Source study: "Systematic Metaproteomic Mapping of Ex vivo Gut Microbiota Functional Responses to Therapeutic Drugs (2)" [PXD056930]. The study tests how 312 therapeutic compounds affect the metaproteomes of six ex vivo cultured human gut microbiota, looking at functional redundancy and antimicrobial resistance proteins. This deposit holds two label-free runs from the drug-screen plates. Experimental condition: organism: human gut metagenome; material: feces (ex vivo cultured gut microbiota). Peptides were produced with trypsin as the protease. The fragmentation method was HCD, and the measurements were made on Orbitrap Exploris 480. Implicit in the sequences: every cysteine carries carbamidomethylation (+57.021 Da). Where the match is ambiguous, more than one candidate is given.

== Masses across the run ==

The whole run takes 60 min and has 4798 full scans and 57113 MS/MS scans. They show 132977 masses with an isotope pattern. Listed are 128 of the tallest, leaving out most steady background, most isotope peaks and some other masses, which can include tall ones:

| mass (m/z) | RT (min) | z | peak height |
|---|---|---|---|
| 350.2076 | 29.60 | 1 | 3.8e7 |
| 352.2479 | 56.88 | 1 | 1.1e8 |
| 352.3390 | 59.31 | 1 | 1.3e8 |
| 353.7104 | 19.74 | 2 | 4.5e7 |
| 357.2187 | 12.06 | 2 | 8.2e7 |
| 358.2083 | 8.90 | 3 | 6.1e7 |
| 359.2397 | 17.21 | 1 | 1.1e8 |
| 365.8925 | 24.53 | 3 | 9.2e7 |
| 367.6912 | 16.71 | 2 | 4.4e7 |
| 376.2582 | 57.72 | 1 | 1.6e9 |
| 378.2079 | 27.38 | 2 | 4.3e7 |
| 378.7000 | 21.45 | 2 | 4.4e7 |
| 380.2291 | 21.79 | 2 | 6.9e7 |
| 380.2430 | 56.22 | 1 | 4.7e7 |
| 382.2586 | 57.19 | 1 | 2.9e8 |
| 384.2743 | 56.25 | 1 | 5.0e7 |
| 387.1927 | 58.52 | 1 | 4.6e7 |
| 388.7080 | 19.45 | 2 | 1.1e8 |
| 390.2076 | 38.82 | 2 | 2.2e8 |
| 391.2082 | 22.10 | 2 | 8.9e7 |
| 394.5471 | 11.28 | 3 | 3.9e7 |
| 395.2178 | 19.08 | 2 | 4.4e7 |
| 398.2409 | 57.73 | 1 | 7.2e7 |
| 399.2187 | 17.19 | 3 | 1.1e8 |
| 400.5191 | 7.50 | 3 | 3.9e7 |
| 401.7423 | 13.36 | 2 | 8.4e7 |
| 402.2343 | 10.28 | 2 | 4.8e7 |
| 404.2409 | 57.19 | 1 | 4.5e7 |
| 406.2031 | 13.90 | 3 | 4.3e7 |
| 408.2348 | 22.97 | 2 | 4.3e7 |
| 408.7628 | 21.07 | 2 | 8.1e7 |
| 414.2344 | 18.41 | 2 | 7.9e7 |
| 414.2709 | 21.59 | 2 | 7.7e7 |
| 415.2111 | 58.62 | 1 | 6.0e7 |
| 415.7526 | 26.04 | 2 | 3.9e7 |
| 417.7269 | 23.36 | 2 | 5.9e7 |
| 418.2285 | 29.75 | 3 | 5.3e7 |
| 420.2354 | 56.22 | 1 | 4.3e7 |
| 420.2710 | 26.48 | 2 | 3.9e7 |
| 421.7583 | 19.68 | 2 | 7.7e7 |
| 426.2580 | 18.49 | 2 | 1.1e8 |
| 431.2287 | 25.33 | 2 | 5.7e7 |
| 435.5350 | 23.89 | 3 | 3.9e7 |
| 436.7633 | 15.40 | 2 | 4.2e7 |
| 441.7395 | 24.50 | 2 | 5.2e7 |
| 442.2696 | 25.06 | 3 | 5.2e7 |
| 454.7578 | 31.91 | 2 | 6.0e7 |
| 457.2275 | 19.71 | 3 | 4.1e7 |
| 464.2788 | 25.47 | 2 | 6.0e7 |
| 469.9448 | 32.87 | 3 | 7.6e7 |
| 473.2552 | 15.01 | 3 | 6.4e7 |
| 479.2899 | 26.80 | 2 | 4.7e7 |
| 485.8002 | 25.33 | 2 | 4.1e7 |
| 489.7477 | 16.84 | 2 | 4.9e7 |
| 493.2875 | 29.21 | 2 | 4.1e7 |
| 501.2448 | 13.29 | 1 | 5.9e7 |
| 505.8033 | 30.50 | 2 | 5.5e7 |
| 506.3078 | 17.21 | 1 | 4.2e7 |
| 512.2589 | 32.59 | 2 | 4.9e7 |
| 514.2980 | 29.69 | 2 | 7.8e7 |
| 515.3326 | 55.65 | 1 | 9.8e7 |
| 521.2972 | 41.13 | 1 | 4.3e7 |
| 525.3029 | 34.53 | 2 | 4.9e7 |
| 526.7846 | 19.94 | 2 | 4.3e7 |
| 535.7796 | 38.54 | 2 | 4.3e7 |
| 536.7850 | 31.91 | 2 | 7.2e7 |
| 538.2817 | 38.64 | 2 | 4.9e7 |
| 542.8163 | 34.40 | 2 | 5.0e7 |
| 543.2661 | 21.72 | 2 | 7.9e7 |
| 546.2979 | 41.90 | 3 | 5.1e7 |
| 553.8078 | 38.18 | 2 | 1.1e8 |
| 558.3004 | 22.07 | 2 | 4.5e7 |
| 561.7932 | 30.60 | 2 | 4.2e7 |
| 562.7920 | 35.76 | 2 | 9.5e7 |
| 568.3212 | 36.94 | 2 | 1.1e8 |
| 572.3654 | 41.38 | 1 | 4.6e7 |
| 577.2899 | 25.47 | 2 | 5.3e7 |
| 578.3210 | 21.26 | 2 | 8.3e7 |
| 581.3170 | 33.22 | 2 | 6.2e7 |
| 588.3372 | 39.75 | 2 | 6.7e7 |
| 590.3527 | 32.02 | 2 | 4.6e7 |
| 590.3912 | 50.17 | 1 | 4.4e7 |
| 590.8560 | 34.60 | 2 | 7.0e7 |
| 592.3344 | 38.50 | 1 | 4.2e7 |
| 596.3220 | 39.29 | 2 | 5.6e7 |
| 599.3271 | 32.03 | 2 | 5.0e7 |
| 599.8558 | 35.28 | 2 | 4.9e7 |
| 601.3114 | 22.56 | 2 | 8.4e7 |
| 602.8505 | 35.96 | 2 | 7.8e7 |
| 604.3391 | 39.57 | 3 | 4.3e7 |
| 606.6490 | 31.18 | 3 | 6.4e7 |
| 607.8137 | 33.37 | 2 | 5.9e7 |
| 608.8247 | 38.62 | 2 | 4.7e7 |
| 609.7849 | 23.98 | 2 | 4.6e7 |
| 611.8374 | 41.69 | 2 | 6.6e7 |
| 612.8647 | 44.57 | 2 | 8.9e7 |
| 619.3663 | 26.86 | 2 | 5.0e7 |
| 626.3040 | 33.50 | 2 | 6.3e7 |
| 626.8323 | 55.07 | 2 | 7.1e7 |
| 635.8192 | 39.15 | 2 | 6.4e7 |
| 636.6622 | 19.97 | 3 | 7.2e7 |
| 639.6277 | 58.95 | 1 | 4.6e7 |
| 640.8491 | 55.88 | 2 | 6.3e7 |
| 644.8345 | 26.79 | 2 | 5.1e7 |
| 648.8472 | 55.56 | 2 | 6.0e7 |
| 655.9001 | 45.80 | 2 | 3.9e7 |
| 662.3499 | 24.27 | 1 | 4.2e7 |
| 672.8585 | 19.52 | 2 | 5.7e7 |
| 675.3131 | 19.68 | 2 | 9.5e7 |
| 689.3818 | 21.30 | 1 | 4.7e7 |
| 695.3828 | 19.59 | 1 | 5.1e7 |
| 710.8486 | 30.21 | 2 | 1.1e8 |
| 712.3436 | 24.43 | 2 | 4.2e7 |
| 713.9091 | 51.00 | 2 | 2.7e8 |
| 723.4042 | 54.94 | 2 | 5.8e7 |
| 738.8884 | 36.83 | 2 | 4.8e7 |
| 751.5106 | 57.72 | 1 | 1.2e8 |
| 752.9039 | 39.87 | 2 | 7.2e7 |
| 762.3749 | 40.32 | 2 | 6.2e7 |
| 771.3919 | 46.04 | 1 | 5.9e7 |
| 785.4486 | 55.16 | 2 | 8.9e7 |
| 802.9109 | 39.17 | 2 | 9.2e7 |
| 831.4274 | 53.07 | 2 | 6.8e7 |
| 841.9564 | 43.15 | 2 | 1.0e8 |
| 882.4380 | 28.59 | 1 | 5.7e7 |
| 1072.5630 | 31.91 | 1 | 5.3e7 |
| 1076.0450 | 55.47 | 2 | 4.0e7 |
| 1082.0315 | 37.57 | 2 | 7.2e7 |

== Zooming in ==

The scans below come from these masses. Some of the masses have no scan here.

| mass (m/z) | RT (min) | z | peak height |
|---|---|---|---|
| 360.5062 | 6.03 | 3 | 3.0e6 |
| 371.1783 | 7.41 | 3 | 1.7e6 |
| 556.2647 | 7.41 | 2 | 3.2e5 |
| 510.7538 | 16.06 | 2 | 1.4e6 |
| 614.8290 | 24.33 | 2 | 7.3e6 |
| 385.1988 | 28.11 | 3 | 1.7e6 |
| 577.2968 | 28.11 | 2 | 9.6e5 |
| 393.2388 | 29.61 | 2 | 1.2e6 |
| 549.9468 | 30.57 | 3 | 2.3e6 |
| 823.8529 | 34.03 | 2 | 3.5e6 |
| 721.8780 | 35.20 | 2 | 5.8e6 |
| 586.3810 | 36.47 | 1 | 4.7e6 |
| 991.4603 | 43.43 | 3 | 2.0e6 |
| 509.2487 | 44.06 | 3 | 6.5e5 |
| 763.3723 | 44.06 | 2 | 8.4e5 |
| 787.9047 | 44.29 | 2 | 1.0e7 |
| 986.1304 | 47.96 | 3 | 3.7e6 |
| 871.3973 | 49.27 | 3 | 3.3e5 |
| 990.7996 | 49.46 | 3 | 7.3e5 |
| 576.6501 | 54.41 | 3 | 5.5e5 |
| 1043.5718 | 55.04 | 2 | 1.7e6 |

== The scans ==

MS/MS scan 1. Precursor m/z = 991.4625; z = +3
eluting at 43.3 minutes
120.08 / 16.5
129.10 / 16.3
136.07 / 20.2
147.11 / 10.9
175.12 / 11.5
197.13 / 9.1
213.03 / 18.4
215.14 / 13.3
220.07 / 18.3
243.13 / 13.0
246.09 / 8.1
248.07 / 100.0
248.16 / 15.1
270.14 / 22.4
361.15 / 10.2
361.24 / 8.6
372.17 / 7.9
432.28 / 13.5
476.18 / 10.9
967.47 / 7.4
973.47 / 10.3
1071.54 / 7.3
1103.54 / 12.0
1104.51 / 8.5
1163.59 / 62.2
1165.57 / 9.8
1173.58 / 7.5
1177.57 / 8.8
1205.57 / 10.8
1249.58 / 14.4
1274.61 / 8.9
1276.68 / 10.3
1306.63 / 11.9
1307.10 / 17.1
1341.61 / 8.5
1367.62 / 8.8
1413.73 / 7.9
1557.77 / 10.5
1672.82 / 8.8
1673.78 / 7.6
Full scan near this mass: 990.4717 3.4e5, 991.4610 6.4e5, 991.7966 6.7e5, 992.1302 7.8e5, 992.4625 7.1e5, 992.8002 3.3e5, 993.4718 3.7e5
Shortlist:
#1 SCIDSGFSSVM(+15.99)IDGSHLPYEENVALTK	99%
Labelled peaks:
- 120.08: imm F
- 129.10: y1-H2O
- 136.07: imm Y
- 147.11: y1
- 197.13: LT-H2O internal
- 215.14: LT internal
- 220.07: a2
- 248.07: b2
- 248.16: y2
- 361.15: b3
- 361.24: y3
- 432.28: y4
- 476.18: b4
- 1103.54: y20++
- 1163.59: y10
- 1173.58: y22-CH4SO++
- 1205.57: y22++
- 1276.68: y11
- 1413.73: y12
- 1557.77: y14
- 1672.82: y15

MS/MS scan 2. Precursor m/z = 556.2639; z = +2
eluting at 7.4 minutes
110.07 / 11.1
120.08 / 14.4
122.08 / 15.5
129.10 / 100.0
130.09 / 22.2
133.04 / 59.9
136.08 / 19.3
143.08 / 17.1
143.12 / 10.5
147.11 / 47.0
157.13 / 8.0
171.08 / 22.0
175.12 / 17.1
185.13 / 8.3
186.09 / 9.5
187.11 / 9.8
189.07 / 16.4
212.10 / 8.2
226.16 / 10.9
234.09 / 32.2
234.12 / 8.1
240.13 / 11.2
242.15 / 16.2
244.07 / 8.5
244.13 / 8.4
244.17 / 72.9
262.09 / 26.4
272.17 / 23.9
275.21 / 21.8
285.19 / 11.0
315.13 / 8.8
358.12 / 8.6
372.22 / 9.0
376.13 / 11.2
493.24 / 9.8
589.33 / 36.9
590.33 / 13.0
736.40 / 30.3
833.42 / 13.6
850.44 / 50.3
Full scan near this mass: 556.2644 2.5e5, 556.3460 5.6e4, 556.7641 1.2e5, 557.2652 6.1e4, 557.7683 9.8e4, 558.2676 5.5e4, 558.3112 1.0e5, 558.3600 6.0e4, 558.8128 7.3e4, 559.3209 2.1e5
Shortlist:
#1 CTNFGQEKK	99%
Labelled peaks:
- 120.08: imm F
- 129.10: y1-H2O
- 130.09: y1-NH3
- 133.04: a1
- 147.11: y1
- 186.09: GQ internal
- 234.09: a2
- 244.07: b2-H2O
- 262.09: b2
- 275.21: y2
- 315.13: GQE internal
- 358.12: b3-H2O
- 376.13: b3
- 589.33: y5
- 736.40: y6
- 833.42: y7-NH3
- 850.44: y7

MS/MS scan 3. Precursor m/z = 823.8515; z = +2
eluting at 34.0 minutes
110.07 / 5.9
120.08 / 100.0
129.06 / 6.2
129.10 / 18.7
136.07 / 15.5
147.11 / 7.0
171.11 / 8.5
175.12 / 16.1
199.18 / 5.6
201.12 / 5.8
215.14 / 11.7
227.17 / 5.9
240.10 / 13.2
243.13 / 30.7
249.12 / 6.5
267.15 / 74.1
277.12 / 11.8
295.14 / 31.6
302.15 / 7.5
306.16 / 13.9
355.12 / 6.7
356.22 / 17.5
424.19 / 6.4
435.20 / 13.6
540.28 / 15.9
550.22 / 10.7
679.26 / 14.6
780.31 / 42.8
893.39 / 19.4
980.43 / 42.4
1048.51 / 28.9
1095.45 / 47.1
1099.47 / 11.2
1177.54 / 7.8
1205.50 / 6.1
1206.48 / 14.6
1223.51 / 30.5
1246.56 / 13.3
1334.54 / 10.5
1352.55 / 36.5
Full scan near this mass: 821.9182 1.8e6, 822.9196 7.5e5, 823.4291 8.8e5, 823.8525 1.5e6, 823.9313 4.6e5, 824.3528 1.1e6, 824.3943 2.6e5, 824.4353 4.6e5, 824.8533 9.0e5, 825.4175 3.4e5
Shortlist:
#1 FFEQDSLTEDEMR	99%
Labelled peaks:
- 120.08: imm F
- 175.12: y1
- 201.12: SL internal
- 215.14: LT internal
- 249.12: FE-CO internal
- 267.15: a2
- 277.12: FE internal
- 295.14: b2
- 306.16: y2
- 435.20: y3
- 550.22: y4
- 679.26: y5
- 780.31: y6
- 893.39: y7
- 980.43: y8
- 1095.45: y9
- 1205.50: y10-H2O
- 1206.48: y10-NH3
- 1223.51: y10
- 1334.54: y11-H2O
- 1352.55: y11

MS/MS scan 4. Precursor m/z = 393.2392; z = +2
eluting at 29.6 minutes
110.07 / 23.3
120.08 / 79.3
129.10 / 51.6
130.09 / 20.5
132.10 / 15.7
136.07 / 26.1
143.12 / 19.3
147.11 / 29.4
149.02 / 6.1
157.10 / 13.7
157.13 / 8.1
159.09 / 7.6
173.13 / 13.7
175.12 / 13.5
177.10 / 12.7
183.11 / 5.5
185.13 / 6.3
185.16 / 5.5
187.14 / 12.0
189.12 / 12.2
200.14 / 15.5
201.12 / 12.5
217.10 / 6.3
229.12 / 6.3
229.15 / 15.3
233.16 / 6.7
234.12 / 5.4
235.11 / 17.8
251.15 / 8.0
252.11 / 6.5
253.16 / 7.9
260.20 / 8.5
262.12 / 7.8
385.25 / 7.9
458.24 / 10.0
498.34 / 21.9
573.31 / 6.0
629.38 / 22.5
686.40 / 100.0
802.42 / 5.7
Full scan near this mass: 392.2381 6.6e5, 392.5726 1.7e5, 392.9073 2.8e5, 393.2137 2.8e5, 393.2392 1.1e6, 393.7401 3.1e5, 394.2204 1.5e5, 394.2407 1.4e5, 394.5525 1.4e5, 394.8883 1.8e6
Shortlist: no confident match

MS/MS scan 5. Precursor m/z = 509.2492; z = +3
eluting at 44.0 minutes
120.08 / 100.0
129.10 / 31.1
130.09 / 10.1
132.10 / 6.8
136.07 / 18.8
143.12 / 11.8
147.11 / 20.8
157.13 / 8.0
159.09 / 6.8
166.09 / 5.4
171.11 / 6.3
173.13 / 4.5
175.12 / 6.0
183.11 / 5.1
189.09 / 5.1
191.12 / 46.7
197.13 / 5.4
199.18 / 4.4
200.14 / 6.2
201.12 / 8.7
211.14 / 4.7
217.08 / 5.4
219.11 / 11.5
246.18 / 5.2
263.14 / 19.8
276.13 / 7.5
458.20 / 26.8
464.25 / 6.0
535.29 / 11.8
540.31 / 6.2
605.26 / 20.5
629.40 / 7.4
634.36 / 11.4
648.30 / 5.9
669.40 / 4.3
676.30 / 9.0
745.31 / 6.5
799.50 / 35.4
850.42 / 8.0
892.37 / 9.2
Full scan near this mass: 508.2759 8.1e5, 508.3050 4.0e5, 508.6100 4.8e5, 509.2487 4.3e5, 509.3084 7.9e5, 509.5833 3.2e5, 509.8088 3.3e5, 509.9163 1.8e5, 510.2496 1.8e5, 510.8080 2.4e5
Shortlist:
#1 RADDFASEVASMVK	99%
Labelled peaks:
- 120.08: imm F
- 129.10: y1-H2O
- 130.09: y1-NH3
- 143.12: VA-CO internal
- 147.11: y1
- 171.11: VA internal
- 189.09: SE-CO internal
- 191.12: FA-CO internal
- 217.08: SE internal
- 219.11: FA internal
- 246.18: y2
- 458.20: b4
- 464.25: y4
- 535.29: y5
- 605.26: b5
- 634.36: y6
- 648.30: a6
- 676.30: b6
- 745.31: b7-H2O
- 850.42: y8
- 892.37: b8

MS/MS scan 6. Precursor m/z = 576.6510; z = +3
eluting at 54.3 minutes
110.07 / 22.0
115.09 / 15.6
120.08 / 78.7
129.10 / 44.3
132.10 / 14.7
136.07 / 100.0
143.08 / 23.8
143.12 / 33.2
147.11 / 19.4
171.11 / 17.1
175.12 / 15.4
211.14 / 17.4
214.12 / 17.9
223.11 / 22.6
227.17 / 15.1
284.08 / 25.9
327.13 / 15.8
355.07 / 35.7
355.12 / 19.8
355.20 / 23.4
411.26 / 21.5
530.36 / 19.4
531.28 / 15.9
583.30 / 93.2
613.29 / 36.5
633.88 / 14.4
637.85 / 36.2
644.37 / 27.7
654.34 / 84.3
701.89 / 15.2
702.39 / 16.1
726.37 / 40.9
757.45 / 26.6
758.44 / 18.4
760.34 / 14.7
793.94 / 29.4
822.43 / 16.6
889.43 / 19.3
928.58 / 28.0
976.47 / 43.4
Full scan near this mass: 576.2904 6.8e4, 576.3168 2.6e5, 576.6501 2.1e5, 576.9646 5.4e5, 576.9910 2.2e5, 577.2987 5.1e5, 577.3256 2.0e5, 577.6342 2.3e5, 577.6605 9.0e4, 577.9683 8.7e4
Shortlist:
#1 EGDAAQQVADLVAALKK at M+1	60%
#2 none of these	40%
Labelled peaks:
- 129.10: y1-H2O
- 147.11: y1
- 284.08: b3-H2O
- 355.12: b4-H2O
- 530.36: y5
- 633.88: y12-NH3++
- 928.58: y9

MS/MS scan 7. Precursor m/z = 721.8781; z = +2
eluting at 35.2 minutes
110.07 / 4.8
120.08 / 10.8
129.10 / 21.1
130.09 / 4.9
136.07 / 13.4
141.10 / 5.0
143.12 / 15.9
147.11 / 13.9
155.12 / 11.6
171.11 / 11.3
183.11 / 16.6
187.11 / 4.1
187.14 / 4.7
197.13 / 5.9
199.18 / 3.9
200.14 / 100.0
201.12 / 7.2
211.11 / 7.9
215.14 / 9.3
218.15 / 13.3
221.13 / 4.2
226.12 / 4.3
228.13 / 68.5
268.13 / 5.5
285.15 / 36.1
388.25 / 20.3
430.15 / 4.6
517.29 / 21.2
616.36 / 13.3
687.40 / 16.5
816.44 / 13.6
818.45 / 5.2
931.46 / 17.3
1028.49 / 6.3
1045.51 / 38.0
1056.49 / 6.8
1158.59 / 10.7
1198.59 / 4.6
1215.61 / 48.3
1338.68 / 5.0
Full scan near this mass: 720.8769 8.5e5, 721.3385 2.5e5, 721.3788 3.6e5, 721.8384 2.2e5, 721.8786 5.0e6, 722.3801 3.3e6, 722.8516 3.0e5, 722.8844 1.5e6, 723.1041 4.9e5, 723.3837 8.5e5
Shortlist:
#1 NLGLNDEAVEGLAK	99%
Labelled peaks:
- 129.10: y1-H2O
- 130.09: y1-NH3
- 143.12: LG-CO internal
- 147.11: y1
- 171.11: LG internal
- 200.14: a2
- 201.12: y2-NH3
- 211.11: b2-NH3
- 218.15: y2
- 228.13: b2
- 268.13: b3-NH3
- 285.15: b3
- 388.25: y4
- 430.15: NDEA internal
- 517.29: y5
- 616.36: y6
- 687.40: y7
- 816.44: y8
- 931.46: y9
- 1028.49: y10-NH3
- 1045.51: y10
- 1158.59: y11
- 1198.59: y12-NH3
- 1215.61: y12

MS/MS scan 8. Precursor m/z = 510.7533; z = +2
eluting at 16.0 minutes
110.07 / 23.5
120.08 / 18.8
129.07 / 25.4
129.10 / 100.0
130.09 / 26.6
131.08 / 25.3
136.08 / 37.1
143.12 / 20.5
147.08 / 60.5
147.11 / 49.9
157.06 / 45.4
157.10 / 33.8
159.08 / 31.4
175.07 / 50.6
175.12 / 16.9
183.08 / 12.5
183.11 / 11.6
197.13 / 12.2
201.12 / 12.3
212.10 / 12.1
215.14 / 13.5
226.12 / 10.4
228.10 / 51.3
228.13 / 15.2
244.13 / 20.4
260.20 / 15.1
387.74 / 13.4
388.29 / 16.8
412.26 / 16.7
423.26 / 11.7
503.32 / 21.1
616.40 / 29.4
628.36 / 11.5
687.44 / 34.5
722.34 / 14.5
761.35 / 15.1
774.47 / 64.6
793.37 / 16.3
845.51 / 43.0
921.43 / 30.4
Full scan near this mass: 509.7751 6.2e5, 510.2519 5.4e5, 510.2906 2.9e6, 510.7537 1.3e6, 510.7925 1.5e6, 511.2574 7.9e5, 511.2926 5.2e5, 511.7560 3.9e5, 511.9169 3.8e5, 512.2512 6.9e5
Shortlist:
#1 VGAASEVEMK	98%
Labelled peaks:
- 129.10: a2
- 130.09: y1-NH3
- 147.11: y1
- 157.10: b2
- 228.13: b3
- 722.34: y6
- 793.37: y7
- 921.43: y9

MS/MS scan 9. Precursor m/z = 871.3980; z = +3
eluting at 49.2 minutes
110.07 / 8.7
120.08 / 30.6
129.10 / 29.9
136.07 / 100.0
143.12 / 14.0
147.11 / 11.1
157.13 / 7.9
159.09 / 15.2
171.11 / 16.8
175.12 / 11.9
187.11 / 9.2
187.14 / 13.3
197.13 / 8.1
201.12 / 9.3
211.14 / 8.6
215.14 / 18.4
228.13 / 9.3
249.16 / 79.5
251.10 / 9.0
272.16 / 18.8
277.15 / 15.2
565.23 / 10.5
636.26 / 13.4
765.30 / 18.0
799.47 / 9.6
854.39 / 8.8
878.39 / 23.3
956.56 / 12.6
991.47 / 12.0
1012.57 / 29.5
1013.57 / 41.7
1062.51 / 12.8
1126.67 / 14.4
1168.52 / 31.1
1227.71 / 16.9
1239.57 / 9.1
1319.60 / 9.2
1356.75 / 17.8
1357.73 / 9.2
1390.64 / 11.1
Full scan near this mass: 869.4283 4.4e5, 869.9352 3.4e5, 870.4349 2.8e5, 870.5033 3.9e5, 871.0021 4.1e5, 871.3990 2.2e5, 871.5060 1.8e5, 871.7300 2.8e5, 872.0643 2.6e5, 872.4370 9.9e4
Shortlist:
#1 YIGSDENWEKAEQAIIEACEEK	90%
Labelled peaks:
- 129.10: y1-H2O
- 136.07: imm Y
- 143.12: IG-CO internal
- 147.11: y1
- 159.09: imm W
- 171.11: IG internal
- 249.16: a2
- 277.15: b2
- 565.23: y4
- 636.26: y5
- 765.30: y6
- 878.39: y7
- 991.47: y8
- 1062.51: y9
- 1168.52: y20++
- 1319.60: y11
- 1390.64: y12

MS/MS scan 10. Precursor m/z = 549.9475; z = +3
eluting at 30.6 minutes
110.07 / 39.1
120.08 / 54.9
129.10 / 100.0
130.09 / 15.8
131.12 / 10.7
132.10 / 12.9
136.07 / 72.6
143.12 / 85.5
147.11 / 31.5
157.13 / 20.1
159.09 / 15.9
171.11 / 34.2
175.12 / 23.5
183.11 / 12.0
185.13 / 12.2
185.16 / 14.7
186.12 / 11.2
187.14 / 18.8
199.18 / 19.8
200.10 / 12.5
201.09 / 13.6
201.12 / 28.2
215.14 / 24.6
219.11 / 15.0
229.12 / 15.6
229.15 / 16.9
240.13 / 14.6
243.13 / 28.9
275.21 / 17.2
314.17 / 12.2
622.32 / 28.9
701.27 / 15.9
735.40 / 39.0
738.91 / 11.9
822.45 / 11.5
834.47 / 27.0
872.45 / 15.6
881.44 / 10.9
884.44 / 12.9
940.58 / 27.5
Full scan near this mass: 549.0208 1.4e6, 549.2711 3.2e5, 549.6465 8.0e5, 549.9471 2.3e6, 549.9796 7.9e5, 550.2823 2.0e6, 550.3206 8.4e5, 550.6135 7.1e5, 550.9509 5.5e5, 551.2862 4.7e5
Shortlist:
#1 IDEDNNLVISMEKK	99%
Labelled peaks:
- 129.10: y1-H2O
- 130.09: y1-NH3
- 147.11: y1
- 201.12: a2
- 229.12: b2
- 275.21: y2
- 622.32: y5
- 701.27: b6
- 735.40: y6
- 834.47: y7

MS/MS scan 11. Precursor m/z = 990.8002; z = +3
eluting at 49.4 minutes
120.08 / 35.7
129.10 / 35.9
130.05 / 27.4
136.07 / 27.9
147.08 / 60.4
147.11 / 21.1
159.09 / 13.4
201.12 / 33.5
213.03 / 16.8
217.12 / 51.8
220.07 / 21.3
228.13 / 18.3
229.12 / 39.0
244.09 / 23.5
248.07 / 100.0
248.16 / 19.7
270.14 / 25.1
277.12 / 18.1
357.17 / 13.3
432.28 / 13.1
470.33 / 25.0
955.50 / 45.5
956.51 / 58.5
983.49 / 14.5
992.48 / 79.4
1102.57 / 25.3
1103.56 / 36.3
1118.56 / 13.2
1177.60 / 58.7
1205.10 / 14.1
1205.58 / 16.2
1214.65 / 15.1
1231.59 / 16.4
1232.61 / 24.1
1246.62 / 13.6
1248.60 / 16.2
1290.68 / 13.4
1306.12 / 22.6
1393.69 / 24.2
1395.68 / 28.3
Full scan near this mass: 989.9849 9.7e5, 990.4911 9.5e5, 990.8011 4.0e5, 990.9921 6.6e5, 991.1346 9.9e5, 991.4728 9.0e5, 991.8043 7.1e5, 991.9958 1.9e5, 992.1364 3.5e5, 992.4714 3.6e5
Shortlist:
#1 SCIDSGFSSVMIDGSHLPYE(+14.02)ENVALTK	20%
#2 SCIDSGFSSVMIDGSHLPYEE(+14.02)NVALTK	20%
#3 none of these	60%
Labelled peaks (top candidate):
- 120.08: imm F
- 129.10: y1-H2O
- 136.07: imm Y
- 147.11: y1
- 220.07: a2
- 248.07: b2
- 248.16: y2
- 432.28: y4
- 1177.60: y10
- 1290.68: y11

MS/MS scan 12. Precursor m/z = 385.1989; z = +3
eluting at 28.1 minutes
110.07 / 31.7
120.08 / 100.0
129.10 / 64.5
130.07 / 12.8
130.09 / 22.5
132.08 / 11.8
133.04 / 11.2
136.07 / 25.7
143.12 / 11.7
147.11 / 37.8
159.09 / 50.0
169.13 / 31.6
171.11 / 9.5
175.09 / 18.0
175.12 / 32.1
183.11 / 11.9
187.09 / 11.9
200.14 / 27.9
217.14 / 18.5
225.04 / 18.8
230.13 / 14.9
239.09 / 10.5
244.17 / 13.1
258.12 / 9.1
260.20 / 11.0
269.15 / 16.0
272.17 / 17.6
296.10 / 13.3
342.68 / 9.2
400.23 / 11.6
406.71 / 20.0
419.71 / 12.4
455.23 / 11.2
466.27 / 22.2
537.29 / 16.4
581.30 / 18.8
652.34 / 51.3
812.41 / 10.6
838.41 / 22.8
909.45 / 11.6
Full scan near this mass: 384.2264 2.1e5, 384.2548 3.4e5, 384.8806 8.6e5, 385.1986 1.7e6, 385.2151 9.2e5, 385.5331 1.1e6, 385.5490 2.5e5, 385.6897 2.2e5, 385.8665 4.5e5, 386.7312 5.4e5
Shortlist:
#1 IMAWADKYR	99%
Labelled peaks:
- 136.07: imm Y
- 159.09: imm W
- 175.12: y1
- 217.14: a2
- 419.71: y6++
- 455.23: y7++
- 466.27: y3
- 581.30: y4
- 652.34: y5
- 838.41: y6
- 909.45: y7

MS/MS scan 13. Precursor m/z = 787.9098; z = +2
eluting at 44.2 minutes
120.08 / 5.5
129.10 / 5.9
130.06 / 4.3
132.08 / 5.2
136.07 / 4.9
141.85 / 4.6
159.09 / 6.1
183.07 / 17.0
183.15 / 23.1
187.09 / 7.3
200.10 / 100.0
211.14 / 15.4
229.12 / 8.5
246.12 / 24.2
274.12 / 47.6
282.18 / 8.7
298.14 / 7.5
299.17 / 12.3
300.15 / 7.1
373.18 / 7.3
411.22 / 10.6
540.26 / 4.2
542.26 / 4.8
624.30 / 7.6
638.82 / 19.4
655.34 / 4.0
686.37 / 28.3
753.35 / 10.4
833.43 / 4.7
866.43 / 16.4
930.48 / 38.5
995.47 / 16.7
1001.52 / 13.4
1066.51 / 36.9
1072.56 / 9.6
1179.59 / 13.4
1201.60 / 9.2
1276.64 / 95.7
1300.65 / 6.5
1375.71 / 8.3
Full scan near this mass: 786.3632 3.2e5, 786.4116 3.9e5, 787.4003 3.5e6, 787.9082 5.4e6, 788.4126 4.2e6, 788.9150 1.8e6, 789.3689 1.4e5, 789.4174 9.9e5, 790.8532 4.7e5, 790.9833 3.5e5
Shortlist: no confident match

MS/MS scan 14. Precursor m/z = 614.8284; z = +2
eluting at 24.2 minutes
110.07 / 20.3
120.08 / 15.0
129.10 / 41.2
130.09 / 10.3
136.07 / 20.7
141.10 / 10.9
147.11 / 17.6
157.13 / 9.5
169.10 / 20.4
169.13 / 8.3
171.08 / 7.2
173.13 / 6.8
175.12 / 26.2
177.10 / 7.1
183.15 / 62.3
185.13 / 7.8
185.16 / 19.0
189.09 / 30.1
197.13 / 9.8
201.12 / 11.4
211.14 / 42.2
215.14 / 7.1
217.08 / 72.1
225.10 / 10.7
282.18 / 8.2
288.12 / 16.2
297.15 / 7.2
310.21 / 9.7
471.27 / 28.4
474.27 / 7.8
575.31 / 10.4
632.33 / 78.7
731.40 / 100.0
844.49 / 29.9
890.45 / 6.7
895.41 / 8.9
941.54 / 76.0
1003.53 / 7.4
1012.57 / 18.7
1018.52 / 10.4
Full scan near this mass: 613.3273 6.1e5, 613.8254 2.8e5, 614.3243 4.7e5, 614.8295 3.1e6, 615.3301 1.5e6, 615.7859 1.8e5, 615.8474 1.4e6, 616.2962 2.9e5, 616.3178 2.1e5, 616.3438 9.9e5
Shortlist:
#1 SEAPIVGTGIER	99%
Labelled peaks:
- 141.10: AP-CO internal
- 169.10: AP internal
- 175.12: y1
- 183.15: PI-CO internal
- 189.09: a2
- 211.14: PI internal
- 217.08: b2
- 282.18: API internal
- 288.12: b3
- 310.21: PIV internal
- 471.27: y9++
- 474.27: y4
- 575.31: y5
- 632.33: y6
- 731.40: y7
- 844.49: y8
- 941.54: y9
- 1012.57: y10

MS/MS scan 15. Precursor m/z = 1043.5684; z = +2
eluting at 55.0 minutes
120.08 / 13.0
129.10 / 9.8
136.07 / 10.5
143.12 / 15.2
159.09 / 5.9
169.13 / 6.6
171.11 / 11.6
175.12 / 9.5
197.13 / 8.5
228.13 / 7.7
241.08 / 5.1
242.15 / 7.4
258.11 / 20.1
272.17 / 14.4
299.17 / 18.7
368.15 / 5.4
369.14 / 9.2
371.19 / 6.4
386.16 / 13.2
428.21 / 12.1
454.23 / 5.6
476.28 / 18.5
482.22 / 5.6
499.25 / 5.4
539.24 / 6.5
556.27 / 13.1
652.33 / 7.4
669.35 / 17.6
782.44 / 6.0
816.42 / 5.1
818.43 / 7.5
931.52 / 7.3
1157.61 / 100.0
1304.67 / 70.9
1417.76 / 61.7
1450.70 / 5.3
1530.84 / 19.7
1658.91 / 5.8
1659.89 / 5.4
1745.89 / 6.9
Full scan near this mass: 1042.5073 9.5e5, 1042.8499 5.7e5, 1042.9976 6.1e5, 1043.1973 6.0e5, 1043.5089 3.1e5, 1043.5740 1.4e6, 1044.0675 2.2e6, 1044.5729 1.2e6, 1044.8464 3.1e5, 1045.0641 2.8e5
Shortlist:
#1 GIQEQIIFPEINIDSITR	99%
Labelled peaks:
- 120.08: imm F
- 143.12: a2
- 171.11: b2
- 175.12: y1
- 228.13: IN internal
- 242.15: IQ internal
- 258.11: QE internal
- 299.17: b3
- 368.15: QEQ-H2O internal
- 371.19: IQE internal
- 386.16: QEQ internal
- 428.21: b4
- 454.23: PEIN internal
- 476.28: y4
- 499.25: IQEQ internal
- 539.24: b5-NH3
- 556.27: b5
- 652.33: b6-NH3
- 669.35: b6
- 782.44: b7
- 818.43: y7
- 931.52: y8
- 1157.61: y10
- 1304.67: y11
- 1417.76: y12
- 1530.84: y13

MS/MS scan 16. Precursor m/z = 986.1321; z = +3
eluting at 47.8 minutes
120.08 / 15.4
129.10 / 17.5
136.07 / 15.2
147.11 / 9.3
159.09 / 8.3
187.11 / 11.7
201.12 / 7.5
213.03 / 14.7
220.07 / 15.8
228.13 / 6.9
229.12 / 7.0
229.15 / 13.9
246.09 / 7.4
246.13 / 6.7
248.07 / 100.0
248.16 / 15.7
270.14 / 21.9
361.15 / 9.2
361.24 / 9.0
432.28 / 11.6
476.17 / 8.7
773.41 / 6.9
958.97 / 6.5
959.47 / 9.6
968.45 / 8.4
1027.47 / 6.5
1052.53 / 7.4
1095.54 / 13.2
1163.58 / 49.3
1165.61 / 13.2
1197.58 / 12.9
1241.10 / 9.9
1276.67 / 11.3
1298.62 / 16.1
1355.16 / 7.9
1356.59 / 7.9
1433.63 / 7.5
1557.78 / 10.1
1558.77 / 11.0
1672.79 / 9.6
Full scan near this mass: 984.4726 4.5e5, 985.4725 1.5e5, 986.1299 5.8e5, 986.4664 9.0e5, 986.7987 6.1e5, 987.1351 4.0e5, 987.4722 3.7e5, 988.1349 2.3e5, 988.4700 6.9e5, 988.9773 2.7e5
Against scan 1, the neutral mass is about 15.99 Da lighter. Shared peaks include scan 1's y1, y2, y3, y4, y10, y11, y14 and y15. Moved by the same mass, divided by the ion's charge: scan 1's y20++ to 1095.54, y22++ to 1197.58.
Shortlist:
#1 SCIDSGFSSVMIDGSHLPYEENVALTK	99%
Labelled peaks:
- 120.08: imm F
- 129.10: y1-H2O
- 136.07: imm Y
- 147.11: y1
- 187.11: SV internal
- 201.12: ID-CO internal
- 220.07: a2
- 229.12: ID internal
- 248.07: b2
- 248.16: y2
- 361.15: b3
- 361.24: y3
- 432.28: y4
- 476.17: b4
- 958.97: y17++
- 959.47: y17++ M+1
- 1095.54: y20++
- 1163.58: y10
- 1197.58: y22++
- 1241.10: y23++
- 1276.67: y11
- 1298.62: y24++
- 1355.16: y25++
- 1557.78: y14
- 1558.77: y14 M+1
- 1672.79: y15

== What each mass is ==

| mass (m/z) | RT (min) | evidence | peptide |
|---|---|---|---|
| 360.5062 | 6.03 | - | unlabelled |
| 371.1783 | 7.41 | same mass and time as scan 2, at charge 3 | CTNFGQEKK |
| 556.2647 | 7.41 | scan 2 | CTNFGQEKK |
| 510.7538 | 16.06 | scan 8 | VGAASEVEMK |
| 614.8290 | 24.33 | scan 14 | SEAPIVGTGIER |
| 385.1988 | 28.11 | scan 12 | IMAWADKYR |
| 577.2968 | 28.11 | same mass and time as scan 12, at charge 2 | IMAWADKYR |
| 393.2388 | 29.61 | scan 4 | unlabelled |
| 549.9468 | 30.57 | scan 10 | IDEDNNLVISMEKK |
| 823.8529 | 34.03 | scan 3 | FFEQDSLTEDEMR |
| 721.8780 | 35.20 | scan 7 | NLGLNDEAVEGLAK |
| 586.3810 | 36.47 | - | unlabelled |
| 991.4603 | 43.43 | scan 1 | SCIDSGFSSVM(+15.99)IDGSHLPYEENVALTK |
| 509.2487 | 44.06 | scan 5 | RADDFASEVASMVK |
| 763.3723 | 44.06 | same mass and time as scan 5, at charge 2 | RADDFASEVASMVK |
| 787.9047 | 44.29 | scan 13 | unlabelled |
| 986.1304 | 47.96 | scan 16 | SCIDSGFSSVMIDGSHLPYEENVALTK |
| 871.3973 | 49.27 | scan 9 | YIGSDENWEKAEQAIIEACEEK |
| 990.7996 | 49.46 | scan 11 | SCIDSGFSSVMIDGSHLPYE(+14.02)ENVALTK (only a guess) |
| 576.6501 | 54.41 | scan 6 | EGDAAQQVADLVAALKK at M+1 (uncertain) |
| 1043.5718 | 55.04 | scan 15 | GIQEQIIFPEINIDSITR |